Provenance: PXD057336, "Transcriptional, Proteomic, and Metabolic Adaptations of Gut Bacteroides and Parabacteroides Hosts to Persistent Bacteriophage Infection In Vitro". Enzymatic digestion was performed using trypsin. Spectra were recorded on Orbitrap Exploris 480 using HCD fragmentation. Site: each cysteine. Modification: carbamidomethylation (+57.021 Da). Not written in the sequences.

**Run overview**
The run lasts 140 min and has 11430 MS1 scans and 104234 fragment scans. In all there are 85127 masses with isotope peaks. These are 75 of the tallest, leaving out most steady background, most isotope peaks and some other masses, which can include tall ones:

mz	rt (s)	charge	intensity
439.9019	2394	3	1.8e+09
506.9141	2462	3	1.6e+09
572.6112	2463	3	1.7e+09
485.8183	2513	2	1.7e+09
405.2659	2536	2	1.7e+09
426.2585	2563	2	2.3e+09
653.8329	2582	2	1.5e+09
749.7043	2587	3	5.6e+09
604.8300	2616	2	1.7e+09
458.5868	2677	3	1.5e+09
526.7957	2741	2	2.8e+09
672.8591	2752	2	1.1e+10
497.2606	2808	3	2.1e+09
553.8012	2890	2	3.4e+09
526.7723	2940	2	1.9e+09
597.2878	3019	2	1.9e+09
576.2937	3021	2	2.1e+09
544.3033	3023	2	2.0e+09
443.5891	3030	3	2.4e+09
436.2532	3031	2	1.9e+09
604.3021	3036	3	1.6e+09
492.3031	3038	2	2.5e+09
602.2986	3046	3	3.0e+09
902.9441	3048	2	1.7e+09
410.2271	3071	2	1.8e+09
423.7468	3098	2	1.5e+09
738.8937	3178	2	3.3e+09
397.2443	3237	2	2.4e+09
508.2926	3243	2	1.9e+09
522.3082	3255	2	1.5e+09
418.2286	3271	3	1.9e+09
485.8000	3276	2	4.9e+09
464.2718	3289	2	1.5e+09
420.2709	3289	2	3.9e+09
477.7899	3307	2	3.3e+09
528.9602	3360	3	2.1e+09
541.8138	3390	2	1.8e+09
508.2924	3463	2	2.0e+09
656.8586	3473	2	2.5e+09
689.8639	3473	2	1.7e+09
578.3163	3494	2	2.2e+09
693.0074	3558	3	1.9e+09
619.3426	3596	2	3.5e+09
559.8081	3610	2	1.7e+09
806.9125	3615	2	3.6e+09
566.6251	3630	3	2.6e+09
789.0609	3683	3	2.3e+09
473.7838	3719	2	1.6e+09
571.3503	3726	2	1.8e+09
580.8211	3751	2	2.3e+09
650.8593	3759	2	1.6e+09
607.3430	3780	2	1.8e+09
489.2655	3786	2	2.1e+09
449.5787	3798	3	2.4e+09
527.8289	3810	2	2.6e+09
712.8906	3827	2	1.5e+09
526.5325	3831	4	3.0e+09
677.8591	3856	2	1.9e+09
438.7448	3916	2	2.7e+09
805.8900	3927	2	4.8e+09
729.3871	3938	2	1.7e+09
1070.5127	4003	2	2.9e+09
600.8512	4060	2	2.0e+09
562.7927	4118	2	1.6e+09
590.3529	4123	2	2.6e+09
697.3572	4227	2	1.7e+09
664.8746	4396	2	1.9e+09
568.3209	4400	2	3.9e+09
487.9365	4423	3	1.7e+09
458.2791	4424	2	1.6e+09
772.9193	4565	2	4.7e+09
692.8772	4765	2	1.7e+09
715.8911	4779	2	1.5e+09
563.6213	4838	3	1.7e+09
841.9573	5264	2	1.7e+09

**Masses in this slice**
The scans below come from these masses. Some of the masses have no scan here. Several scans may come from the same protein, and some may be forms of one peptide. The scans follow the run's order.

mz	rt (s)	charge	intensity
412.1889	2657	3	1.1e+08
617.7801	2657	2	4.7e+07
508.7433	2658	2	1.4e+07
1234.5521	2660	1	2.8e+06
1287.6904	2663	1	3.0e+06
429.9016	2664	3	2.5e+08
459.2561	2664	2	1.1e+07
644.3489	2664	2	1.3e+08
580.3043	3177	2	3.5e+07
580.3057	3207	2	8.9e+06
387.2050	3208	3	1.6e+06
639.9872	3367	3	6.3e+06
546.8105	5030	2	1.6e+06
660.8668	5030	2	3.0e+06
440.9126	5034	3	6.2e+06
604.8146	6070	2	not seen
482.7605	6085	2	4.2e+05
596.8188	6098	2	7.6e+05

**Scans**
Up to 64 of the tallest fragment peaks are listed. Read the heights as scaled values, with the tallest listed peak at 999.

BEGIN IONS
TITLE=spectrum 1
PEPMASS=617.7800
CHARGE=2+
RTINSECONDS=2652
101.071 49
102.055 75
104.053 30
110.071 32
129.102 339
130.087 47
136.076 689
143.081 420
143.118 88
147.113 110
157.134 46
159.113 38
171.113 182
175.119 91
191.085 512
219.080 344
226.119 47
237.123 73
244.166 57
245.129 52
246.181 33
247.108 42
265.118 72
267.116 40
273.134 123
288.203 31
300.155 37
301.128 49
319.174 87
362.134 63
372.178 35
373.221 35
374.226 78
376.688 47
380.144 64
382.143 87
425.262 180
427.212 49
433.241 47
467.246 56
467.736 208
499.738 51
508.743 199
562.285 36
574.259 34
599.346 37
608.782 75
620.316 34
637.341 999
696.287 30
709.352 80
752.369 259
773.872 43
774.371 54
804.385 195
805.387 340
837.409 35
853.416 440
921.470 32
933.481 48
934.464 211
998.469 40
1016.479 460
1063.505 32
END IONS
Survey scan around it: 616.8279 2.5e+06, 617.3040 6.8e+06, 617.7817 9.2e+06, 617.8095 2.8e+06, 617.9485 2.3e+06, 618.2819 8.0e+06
Possible sequences:
- SMYTDPDHLR (99%)
From: Tryptophan--tRNA ligase (trpS2, A0A6N2XF02, Bacteroides intestinalis)
Annotation:
imm. M	104.053
imm. H	110.071
imm. Y	136.076
y1	175.119
a2	191.085
b2	219.080
internal-YT-CO	237.123
internal-YT-H2O	247.108
internal-YT	265.118
y2	288.203
y5²⁺	319.174
internal-YTD-H2O	362.134
y6²⁺	376.688
internal-YTD	380.144
b3	382.143
y3	425.262
y7²⁺	427.212
y8-H2O²⁺	499.738
y8²⁺	508.743
y9²⁺	574.259
y5-NH3	620.316
y5	637.341
y6	752.369
y7	853.416
y8-H2O	998.469
y8	1016.479
Likely also present: VAEPQFEGQTK/2 at m/z 617.31, with y1 147.113, b2 171.113, b3 300.155, y4 433.241, y5 562.285, y6 709.352, y7 837.409, y8 934.464, y9 1063.505

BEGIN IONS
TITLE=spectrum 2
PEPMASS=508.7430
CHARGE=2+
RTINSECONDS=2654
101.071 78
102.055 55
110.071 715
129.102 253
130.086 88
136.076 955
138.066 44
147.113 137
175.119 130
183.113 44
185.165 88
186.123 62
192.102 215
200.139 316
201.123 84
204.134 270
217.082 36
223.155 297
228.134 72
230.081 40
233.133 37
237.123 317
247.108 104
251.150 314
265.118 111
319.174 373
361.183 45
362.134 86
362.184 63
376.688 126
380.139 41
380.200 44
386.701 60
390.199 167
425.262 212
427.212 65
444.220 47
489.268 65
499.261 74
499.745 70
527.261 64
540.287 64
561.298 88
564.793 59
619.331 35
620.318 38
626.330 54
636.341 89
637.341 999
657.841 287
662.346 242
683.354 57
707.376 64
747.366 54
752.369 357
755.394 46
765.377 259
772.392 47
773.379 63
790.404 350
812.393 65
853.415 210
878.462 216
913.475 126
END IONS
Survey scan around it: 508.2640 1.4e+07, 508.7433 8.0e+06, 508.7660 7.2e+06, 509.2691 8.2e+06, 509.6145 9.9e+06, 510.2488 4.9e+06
Compared with scan 1, this peptide measures about 218.07 Da lighter. The two peak together, so the shorter may have broken off the longer in the ion source. The peaks in common include scan 1's y1, y3, y5, y5²⁺, y6, y6²⁺, y7 and y7²⁺.
Possible sequences:
- YTDPDHLR (99%)
From: Tryptophan--tRNA ligase (trpS2, A0A6N2XF02, Bacteroides intestinalis)
Annotation:
imm. H	110.071
imm. Y	136.076
y1	175.119
internal-TD	217.082
internal-HL-CO	223.155
a2	237.123
b2-H2O	247.108
internal-HL	251.150
b2	265.118
y5²⁺	319.174
b3-H2O	362.134
y6²⁺	376.688
y3	425.262
y7²⁺	427.212
y4	540.287
y5-H2O	619.331
y5-NH3	620.318
y5	637.341
y6	752.369
y7	853.415

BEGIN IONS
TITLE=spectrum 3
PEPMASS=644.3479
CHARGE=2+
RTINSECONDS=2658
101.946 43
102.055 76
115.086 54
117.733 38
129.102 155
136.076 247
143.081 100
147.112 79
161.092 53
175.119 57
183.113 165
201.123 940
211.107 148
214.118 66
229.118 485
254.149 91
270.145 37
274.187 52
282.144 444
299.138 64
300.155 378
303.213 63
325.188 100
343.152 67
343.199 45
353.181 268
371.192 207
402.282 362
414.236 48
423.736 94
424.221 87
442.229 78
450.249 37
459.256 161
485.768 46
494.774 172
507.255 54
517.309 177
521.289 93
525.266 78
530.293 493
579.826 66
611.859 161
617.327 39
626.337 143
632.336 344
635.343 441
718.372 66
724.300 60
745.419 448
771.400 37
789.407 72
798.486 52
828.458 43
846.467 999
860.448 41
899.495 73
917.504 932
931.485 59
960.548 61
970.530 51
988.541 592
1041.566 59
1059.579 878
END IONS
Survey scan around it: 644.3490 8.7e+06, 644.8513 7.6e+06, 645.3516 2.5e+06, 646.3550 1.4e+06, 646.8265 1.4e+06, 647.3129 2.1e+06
Possible sequences:
- EVAAATLDDVRK (99%)
From: Tryptophan--tRNA ligase (trpS2, A0A6N2XF02, Bacteroides intestinalis)
Annotation:
a1	102.055
internal-AA-CO	115.086
y1-H2O	129.102
internal-AA	143.081
y1	147.112
a2	201.123
b2-H2O	211.107
internal-AAA	214.118
b2	229.118
b3-H2O	282.144
b3	300.155
y2	303.213
a4	343.199
b4-H2O	353.181
b4	371.192
y3	402.282
a5	414.236
y7²⁺	423.736
b5-H2O	424.221
b5	442.229
y8-H2O²⁺	450.249
y8²⁺	459.256
y9-H2O²⁺	485.768
y9²⁺	494.774
y4	517.309
y10-H2O²⁺	521.289
b6-H2O	525.266
y10²⁺	530.293
y11²⁺	579.826
y5	632.336
precursor-H2O²⁺	635.343
y6	745.419
y7-H2O	828.458
y7	846.467
y8-H2O	899.495
y8	917.504
y9-H2O	970.530
y9	988.541
y10-H2O	1041.566
y10	1059.579

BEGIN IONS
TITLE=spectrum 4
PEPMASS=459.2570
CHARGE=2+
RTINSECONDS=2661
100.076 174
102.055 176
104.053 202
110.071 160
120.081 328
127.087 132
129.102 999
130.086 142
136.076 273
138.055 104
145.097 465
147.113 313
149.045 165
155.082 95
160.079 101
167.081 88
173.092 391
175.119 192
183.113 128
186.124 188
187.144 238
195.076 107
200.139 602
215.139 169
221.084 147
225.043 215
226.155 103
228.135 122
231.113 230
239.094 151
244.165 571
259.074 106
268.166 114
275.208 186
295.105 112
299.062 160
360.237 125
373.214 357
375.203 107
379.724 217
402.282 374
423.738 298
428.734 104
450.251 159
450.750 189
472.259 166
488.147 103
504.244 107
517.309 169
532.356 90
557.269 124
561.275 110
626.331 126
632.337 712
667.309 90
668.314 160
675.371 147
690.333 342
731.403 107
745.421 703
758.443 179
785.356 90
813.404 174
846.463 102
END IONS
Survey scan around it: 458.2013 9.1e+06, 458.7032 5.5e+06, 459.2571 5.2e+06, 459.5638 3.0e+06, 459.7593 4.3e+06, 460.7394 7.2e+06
Against scan 3, the neutral mass is about 370.18 Da lighter. The two peak together, so the shorter may have broken off the longer in the ion source. Recurring here: that scan's y1, y3, y4, y5, y6, y7 and y7²⁺.
Possible sequences:
- ATLDDVRK (99%)
From: Tryptophan--tRNA ligase (trpS2, A0A6N2XF02, Bacteroides intestinalis)
Annotation:
y1-H2O	129.102
y1-NH3	130.086
a2	145.097
y1	147.113
b2-H2O	155.082
b2	173.092
b3-H2O	268.166
y6²⁺	373.214
y3	402.282
y7²⁺	423.738
precursor-H2O²⁺	450.251
y4	517.309
y5	632.337
y6	745.421
y7	846.463

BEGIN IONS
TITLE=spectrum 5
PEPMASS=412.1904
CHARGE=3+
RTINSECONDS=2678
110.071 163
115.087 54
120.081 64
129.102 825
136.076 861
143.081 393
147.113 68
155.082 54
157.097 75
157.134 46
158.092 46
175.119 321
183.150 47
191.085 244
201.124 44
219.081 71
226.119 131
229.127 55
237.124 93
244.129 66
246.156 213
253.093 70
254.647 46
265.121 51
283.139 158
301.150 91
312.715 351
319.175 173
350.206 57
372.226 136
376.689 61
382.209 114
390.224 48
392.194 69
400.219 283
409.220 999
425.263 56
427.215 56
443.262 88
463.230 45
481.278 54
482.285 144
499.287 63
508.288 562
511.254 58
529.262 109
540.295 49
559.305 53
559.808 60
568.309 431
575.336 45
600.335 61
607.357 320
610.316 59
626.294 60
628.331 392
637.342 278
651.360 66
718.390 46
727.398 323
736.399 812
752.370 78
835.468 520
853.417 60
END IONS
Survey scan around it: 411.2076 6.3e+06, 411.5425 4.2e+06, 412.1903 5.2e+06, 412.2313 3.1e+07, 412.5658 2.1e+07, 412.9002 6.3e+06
Same neutral mass as scan 1, at another charge and at about the same time. Shared peaks include scan 1's y1, y3, y5, y5²⁺, y6, y6²⁺, y7 and y7²⁺.
Possible sequences:
- SMYTDPDHLR (99%)
From: Tryptophan--tRNA ligase (trpS2, A0A6N2XF02, Bacteroides intestinalis)
Annotation:
imm. H	110.071
imm. Y	136.076
y1-NH3	158.092
y1	175.119
a2	191.085
b2	219.081
y5²⁺	319.175
y6²⁺	376.689
y3	425.263
y7²⁺	427.215
internal-PDHL	463.230
y4	540.295
y5	637.342
y6	752.370
y7	853.417
Likely also present: VGDKVEVVYAR/3 at m/z 412.23, with b2 157.097, y2 246.156, b4 400.219, y3 409.220, b5 499.287, y4 508.288, y5 607.357, b6 628.331, b7 727.398, y6 736.399, y7 835.468

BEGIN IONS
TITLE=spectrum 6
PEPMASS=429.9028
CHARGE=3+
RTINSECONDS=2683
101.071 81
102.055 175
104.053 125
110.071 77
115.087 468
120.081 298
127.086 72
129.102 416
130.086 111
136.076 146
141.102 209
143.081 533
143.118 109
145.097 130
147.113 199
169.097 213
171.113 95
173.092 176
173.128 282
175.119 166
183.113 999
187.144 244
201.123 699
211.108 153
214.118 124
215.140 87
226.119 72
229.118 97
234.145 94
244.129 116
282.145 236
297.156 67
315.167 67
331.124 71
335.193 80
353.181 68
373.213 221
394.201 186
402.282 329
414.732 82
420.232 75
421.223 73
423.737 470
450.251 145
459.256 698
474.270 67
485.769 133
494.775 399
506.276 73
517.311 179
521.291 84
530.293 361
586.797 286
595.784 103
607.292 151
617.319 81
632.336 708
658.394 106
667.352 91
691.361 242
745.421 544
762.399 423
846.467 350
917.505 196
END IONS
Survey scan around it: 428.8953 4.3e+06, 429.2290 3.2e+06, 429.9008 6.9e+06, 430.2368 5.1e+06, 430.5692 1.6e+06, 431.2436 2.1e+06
The same neutral mass as scan 3, in a different charge state and at about the same time. Shared peaks include that scan's y5, y6, y7, y7²⁺, y8, y8²⁺, y9²⁺ and y10²⁺.
Possible sequences:
- EVAAATLDDVRK (99%)
From: Tryptophan--tRNA ligase (trpS2, A0A6N2XF02, Bacteroides intestinalis)
Annotation:
a1	102.055
internal-AA-CO	115.087
y1-H2O	129.102
y1-NH3	130.086
internal-AA	143.081
internal-VA-CO	143.118
internal-AT-CO	145.097
y1	147.113
internal-VA	171.113
internal-AT	173.092
internal-TL-CO	187.144
a2	201.123
b2-H2O	211.108
internal-AAA	214.118
internal-TL	215.140
internal-AAT-H2O	226.119
b2	229.118
internal-AAT	244.129
b3-H2O	282.145
internal-AAAT	315.167
b4-H2O	353.181
y6²⁺	373.213
y3	402.282
y7-H2O²⁺	414.732
y7²⁺	423.737
y8-H2O²⁺	450.251
y8²⁺	459.256
y9-H2O²⁺	485.769
y9²⁺	494.775
y4	517.311
y10-H2O²⁺	521.291
y10²⁺	530.293
y5	632.336
y6	745.421
y7	846.467
y8	917.505

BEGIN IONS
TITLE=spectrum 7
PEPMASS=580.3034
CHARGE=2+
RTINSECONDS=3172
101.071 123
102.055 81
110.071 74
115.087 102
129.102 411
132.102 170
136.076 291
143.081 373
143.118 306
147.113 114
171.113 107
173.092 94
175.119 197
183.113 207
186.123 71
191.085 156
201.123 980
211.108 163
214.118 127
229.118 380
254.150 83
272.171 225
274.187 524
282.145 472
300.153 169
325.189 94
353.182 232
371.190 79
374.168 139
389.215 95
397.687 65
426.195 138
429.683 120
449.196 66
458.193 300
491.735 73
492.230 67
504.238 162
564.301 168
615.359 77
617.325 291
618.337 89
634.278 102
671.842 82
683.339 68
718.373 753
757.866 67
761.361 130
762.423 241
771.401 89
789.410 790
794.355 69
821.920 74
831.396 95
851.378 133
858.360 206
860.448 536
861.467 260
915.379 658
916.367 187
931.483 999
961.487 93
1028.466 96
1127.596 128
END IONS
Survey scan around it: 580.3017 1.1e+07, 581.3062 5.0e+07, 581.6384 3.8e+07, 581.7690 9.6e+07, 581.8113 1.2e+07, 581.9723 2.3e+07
Against scan 3, this peptide measures about 128.09 Da lighter. The peaks in common include that scan's b2, b3 and b4. Moved by the same mass: that scan's y2 to 175.119 (y1 here), y3 to 274.187 (y2 here), y4 to 389.215 (y3 here), y5 to 504.238 (y4 here), y6 to 617.325 (y5 here).
Possible sequences:
- EVAAATLDDVR (99%)
From: Tryptophan--tRNA ligase (trpS2, A0A6N2XF02, Bacteroides intestinalis)
Annotation:
a1	102.055
internal-AA-CO	115.087
internal-AA	143.081
internal-VA-CO	143.118
internal-VA	171.113
internal-AT	173.092
y1	175.119
a2	201.123
b2-H2O	211.108
internal-AAA	214.118
b2	229.118
y2	274.187
b3-H2O	282.145
b3	300.153
b4-H2O	353.182
b4	371.190
y3	389.215
y4	504.238
y5	617.325
y6	718.373
y7	789.410
y8	860.448
y9	931.483

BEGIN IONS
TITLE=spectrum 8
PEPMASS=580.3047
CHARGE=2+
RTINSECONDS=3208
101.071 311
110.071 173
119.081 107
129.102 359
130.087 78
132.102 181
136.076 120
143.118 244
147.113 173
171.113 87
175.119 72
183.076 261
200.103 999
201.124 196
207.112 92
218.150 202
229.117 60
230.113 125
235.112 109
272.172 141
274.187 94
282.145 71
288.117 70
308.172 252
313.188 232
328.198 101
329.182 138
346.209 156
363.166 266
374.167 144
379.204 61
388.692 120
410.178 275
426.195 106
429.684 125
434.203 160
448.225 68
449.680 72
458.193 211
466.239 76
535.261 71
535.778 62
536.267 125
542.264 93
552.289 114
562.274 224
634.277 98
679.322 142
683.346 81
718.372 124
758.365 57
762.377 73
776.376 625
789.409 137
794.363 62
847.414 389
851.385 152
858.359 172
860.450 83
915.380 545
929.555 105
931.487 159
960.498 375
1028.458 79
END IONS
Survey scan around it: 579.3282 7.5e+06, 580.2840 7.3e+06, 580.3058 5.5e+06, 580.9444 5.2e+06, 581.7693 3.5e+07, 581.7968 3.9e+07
Same precursor as scan 7. The peaks in common include scan 7's b2, y1, y2, y6, y7, y8 and y9.
Possible sequences:
- EVAAATLDDVR (90%)
From: Tryptophan--tRNA ligase (trpS2, A0A6N2XF02, Bacteroides intestinalis)
Annotation:
y1	175.119
a2	201.124
b2	229.117
y2	274.187
b3-H2O	282.145
y6	718.372
y7	789.409
y8	860.450
y9	931.487

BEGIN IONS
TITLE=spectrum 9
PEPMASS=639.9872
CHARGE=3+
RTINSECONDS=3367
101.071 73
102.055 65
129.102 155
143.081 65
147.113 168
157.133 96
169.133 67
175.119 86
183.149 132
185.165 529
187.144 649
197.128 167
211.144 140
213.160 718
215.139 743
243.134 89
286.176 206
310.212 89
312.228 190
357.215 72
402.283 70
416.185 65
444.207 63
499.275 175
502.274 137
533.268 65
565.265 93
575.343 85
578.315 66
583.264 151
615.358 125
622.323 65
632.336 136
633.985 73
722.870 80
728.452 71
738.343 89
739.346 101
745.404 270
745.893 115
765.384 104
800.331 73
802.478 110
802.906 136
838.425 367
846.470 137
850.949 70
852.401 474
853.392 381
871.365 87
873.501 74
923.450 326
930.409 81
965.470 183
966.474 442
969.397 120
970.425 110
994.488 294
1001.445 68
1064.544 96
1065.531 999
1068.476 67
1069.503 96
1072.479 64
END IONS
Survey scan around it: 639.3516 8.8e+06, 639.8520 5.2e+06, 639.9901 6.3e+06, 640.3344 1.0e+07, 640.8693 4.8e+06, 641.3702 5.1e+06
Compared with scan 6, this peptide measures about 630.25 Da heavier. The peaks in common include scan 6's y1, y3, y5 and y7.
Possible sequences:
- GCDAAREVAAATLDDVRK (90%)
From: Tryptophan--tRNA ligase (trpS2, A0A6N2XF02, Bacteroides intestinalis)
Annotation:
imm. E	102.055
y1-H2O	129.102
y1	147.113
y3	402.283
y5	632.336
precursor-H2O³⁺	633.985
y7	846.470
y16²⁺	850.949
b9	930.409
b10	1001.445
b11	1072.479
Likely also present: TLAAASSLGMTEK/2 at m/z 640.33, with b2 215.139, b3 286.176, b4 357.215, y5 565.265, y7 765.384, y9 923.450, y10 994.488

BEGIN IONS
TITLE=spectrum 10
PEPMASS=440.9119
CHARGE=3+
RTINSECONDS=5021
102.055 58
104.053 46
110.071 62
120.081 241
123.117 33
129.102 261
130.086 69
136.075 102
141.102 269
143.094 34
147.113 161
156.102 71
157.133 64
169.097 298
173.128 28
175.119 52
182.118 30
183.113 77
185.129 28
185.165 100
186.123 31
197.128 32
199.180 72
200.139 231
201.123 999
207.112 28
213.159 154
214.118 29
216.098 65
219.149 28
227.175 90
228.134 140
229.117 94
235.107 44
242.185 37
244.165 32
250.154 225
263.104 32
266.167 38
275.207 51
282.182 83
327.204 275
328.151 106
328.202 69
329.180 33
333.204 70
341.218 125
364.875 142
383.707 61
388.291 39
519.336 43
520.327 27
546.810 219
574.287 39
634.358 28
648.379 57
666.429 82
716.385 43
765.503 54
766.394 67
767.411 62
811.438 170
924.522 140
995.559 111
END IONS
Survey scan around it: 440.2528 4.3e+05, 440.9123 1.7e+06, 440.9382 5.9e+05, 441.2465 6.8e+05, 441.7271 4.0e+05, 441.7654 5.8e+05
Possible sequences:
- DIPAIYEMLKK (99%)
From: Tryptophan--tRNA ligase (trpS2, A0A6N2XF02, Bacteroides intestinalis)
Annotation:
imm. E	102.055
imm. M	104.053
y1-H2O	129.102
y1-NH3	130.086
imm. Y	136.075
y1	147.113
a2	201.123
b2	229.117
y2	275.207
internal-IPA	282.182
y9³⁺	364.875
y3	388.291
y4	519.336
y9²⁺	546.810
internal-PAIYE	574.287
y5	648.379
y6	811.438
y7	924.522
y8	995.559

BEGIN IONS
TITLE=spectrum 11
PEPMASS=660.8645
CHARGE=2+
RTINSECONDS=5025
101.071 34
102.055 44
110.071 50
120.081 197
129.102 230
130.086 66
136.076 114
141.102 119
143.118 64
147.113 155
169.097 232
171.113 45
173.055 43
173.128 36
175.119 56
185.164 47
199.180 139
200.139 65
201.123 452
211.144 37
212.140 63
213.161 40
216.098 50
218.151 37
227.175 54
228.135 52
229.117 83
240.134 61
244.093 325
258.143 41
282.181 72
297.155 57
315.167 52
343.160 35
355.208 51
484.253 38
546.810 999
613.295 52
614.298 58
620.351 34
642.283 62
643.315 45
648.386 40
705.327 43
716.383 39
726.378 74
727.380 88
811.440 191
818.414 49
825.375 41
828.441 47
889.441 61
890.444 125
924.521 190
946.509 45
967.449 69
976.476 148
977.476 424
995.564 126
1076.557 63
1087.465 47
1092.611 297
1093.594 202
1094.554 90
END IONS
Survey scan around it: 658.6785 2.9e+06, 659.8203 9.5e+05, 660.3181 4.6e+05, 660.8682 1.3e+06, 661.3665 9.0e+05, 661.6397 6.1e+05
Same neutral mass as scan 10, in a different charge state and at about the same time. The peaks in common include that scan's b2, y1, y6, y7, y8 and y9²⁺.
Possible sequences:
- DIPAIYEMLKK (99%)
From: Tryptophan--tRNA ligase (trpS2, A0A6N2XF02, Bacteroides intestinalis)
Annotation:
imm. E	102.055
y1-H2O	129.102
y1-NH3	130.086
imm. Y	136.076
y1	147.113
a2	201.123
b2	229.117
internal-IPA	282.181
y9²⁺	546.810
internal-PAIYEM	705.327
y6	811.440
y7	924.521
y8	995.564
y9	1092.611

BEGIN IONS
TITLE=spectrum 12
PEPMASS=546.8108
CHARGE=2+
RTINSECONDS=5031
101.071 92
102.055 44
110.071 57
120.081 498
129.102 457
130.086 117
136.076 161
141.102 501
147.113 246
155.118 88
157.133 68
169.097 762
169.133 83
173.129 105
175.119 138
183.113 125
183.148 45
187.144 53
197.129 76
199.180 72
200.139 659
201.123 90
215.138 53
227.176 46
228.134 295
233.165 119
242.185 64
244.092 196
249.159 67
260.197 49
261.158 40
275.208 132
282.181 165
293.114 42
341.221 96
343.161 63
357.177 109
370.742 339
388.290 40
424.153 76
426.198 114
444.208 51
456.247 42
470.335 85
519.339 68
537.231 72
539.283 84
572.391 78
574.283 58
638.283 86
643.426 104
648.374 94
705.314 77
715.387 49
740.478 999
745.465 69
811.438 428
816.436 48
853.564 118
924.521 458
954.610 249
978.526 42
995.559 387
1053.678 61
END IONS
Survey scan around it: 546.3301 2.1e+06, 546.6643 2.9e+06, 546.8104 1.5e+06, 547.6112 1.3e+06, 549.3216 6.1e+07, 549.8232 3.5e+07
Against scan 10, this peptide measures about 228.11 Da lighter. Shared peaks include scan 10's y1, y2, y3, y5, y6, y7 and y8.
Possible sequences:
- PAIYEMLKK (99%)
From: Tryptophan--tRNA ligase (trpS2, A0A6N2XF02, Bacteroides intestinalis)
Annotation:
imm. E	102.055
y1-H2O	129.102
y1-NH3	130.086
imm. Y	136.076
a2	141.102
y1	147.113
b2	169.097
y2	275.208
b3	282.181
y3	388.290
internal-YEM	424.153
b5	574.283
y5	648.374
y6	811.438
y7	924.521
y8-NH3	978.526
y8	995.559

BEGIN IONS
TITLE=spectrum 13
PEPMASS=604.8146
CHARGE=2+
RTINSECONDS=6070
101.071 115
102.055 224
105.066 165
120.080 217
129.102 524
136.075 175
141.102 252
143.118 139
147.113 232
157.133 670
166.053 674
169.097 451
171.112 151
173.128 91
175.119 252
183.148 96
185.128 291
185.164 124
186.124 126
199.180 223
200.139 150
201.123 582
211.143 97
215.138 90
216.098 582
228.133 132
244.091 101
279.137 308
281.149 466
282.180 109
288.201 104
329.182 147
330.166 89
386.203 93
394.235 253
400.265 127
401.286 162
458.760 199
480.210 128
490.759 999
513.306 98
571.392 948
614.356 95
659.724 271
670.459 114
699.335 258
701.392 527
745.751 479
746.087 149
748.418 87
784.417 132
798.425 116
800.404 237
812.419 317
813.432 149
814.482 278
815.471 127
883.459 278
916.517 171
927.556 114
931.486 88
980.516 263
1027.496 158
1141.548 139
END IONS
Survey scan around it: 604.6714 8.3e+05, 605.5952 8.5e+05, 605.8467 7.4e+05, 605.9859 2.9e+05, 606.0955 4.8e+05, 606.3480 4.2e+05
Relative to scan 10, this peptide measures about 112.10 Da lighter. The peaks in common include that scan's y1. Shifted by that mass, divided by the ion's charge: scan 10's y6 to 699.335 (y5 here), y7 to 812.419 (y6 here), y8 to 883.459 (y7 here), y9²⁺ to 490.759 (y8²⁺ here).
Possible sequences:
- DIPAIYEM[Oxidation]LK (99%)
From: Tryptophan--tRNA ligase (trpS2, A0A6N2XF02, Bacteroides intestinalis)
Annotation:
imm. E	102.055
y1-H2O	129.102
imm. Y	136.075
y1	147.113
a2	201.123
y8-CH4SO²⁺	458.760
y8²⁺	490.759
y5	699.335
y6-CH4SO	748.418
y6	812.419
y7	883.459
y8-CH4SO	916.517
y8	980.516
Likely also present: KLLDQGEAGDNVGLLLR/3 at m/z 604.34, with y1 175.119, y2 288.201, y3 401.286, y5 571.392, y6 670.459, b7 784.417, b11 1141.548

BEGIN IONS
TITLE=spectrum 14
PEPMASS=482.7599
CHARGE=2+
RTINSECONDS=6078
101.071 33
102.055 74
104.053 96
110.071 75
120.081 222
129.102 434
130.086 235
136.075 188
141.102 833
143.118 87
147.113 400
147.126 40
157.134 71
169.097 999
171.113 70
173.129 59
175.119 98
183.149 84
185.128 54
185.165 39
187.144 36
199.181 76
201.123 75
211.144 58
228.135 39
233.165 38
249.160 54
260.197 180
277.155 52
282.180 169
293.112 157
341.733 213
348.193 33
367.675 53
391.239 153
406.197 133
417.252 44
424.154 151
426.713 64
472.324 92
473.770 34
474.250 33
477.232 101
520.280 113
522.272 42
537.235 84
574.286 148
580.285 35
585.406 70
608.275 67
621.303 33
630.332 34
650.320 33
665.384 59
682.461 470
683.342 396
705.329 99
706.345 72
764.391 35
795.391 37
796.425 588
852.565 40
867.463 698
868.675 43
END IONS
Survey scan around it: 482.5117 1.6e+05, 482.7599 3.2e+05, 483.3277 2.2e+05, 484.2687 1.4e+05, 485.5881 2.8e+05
Against scan 12, this peptide measures about 128.10 Da lighter. The peaks in common include that scan's b2, b3, b5 and y1. Shifted by that mass: that scan's y3 to 260.197 (y2 here), y5 to 520.280 (y4 here), y6 to 683.342 (y5 here), y7 to 796.425 (y6 here), y8 to 867.463 (y7 here).
Possible sequences:
- PAIYEMLK (99%)
From: Tryptophan--tRNA ligase (trpS2, A0A6N2XF02, Bacteroides intestinalis)
Annotation:
imm. E	102.055
imm. M	104.053
y1-H2O	129.102
y1-NH3	130.086
imm. Y	136.075
a2	141.102
y1	147.113
internal-AI-CO	157.134
b2	169.097
internal-AI	185.128
internal-IY-CO	249.160
y2	260.197
internal-IY	277.155
b3	282.180
internal-YE	293.112
internal-AIY	348.193
y3	391.239
internal-IYE	406.197
internal-YEM	424.154
precursor-NH3²⁺	474.250
internal-AIYE	477.232
y4	520.280
internal-IYEM	537.235
b5	574.286
y5	683.342
b6	705.329
y6	796.425
y7	867.463

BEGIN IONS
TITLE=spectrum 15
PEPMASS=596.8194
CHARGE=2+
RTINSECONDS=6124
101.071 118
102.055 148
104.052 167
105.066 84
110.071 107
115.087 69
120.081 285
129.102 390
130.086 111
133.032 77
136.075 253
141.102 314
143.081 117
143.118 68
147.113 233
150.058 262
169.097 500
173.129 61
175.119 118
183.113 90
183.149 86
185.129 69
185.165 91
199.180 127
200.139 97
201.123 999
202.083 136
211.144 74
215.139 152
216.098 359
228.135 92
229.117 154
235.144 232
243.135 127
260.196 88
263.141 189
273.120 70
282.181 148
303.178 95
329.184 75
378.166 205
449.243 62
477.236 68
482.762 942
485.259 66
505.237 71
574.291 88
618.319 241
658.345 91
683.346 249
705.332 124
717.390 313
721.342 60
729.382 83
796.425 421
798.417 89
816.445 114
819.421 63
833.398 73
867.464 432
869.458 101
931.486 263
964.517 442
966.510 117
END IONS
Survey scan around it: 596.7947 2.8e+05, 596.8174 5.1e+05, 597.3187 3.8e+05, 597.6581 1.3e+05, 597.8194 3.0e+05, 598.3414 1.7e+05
Compared with scan 13, the neutral mass is about 15.99 Da lighter. The peaks in common include scan 13's y1. Moved by the same mass, divided by the ion's charge: scan 13's y5 to 683.346, y6 to 796.425, y7 to 867.464, y8 to 964.517, y8²⁺ to 482.762.
Possible sequences:
- DIPAIYEMLK (99%)
From: Tryptophan--tRNA ligase (trpS2, A0A6N2XF02, Bacteroides intestinalis)
Annotation:
imm. E	102.055
imm. M	104.052
y1-H2O	129.102
y1-NH3	130.086
imm. Y	136.075
y1	147.113
a2	201.123
b2	229.117
y2	260.196
internal-IPA	282.181
y8²⁺	482.762
y5	683.346
internal-PAIYEM	705.332
y6	796.425
y7	867.464
y8	964.517
Likely also present: VYDVVISDGAR/2 at m/z 597.32, with y1 175.119, b2 263.141, y3 303.178, b3 378.166, b4 477.236, y5 505.237, y6 618.319, y7 717.390, y9 931.486

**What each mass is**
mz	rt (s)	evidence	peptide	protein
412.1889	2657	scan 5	SMYTDPDHLR	trpS2
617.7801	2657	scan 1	SMYTDPDHLR	trpS2
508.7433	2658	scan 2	YTDPDHLR	trpS2
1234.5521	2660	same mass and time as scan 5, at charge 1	SMYTDPDHLR	trpS2
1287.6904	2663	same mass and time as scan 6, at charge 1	EVAAATLDDVRK	trpS2
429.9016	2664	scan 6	EVAAATLDDVRK	trpS2
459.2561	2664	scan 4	ATLDDVRK	trpS2
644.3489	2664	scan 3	EVAAATLDDVRK	trpS2
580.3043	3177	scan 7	EVAAATLDDVR	trpS2
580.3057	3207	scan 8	EVAAATLDDVR	trpS2
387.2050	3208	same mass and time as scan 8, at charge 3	EVAAATLDDVR	trpS2
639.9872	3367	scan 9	GCDAAREVAAATLDDVRK	trpS2
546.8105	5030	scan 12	PAIYEMLKK	trpS2
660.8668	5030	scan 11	DIPAIYEMLKK	trpS2
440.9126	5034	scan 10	DIPAIYEMLKK	trpS2
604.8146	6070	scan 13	DIPAIYEM[Oxidation]LK	trpS2
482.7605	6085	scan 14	PAIYEMLK	trpS2
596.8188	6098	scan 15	DIPAIYEMLK	trpS2

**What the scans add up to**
- Scans 1, 2, 3, 4, 5, 6, 7, 8, 9, 10, 11, 12, 13, 14 and 15: 10 peptides of Tryptophan--tRNA ligase (trpS2, A0A6N2XF02, Bacteroides intestinalis). These scans cover residues 227-236 and 313-341 of its 364 residues.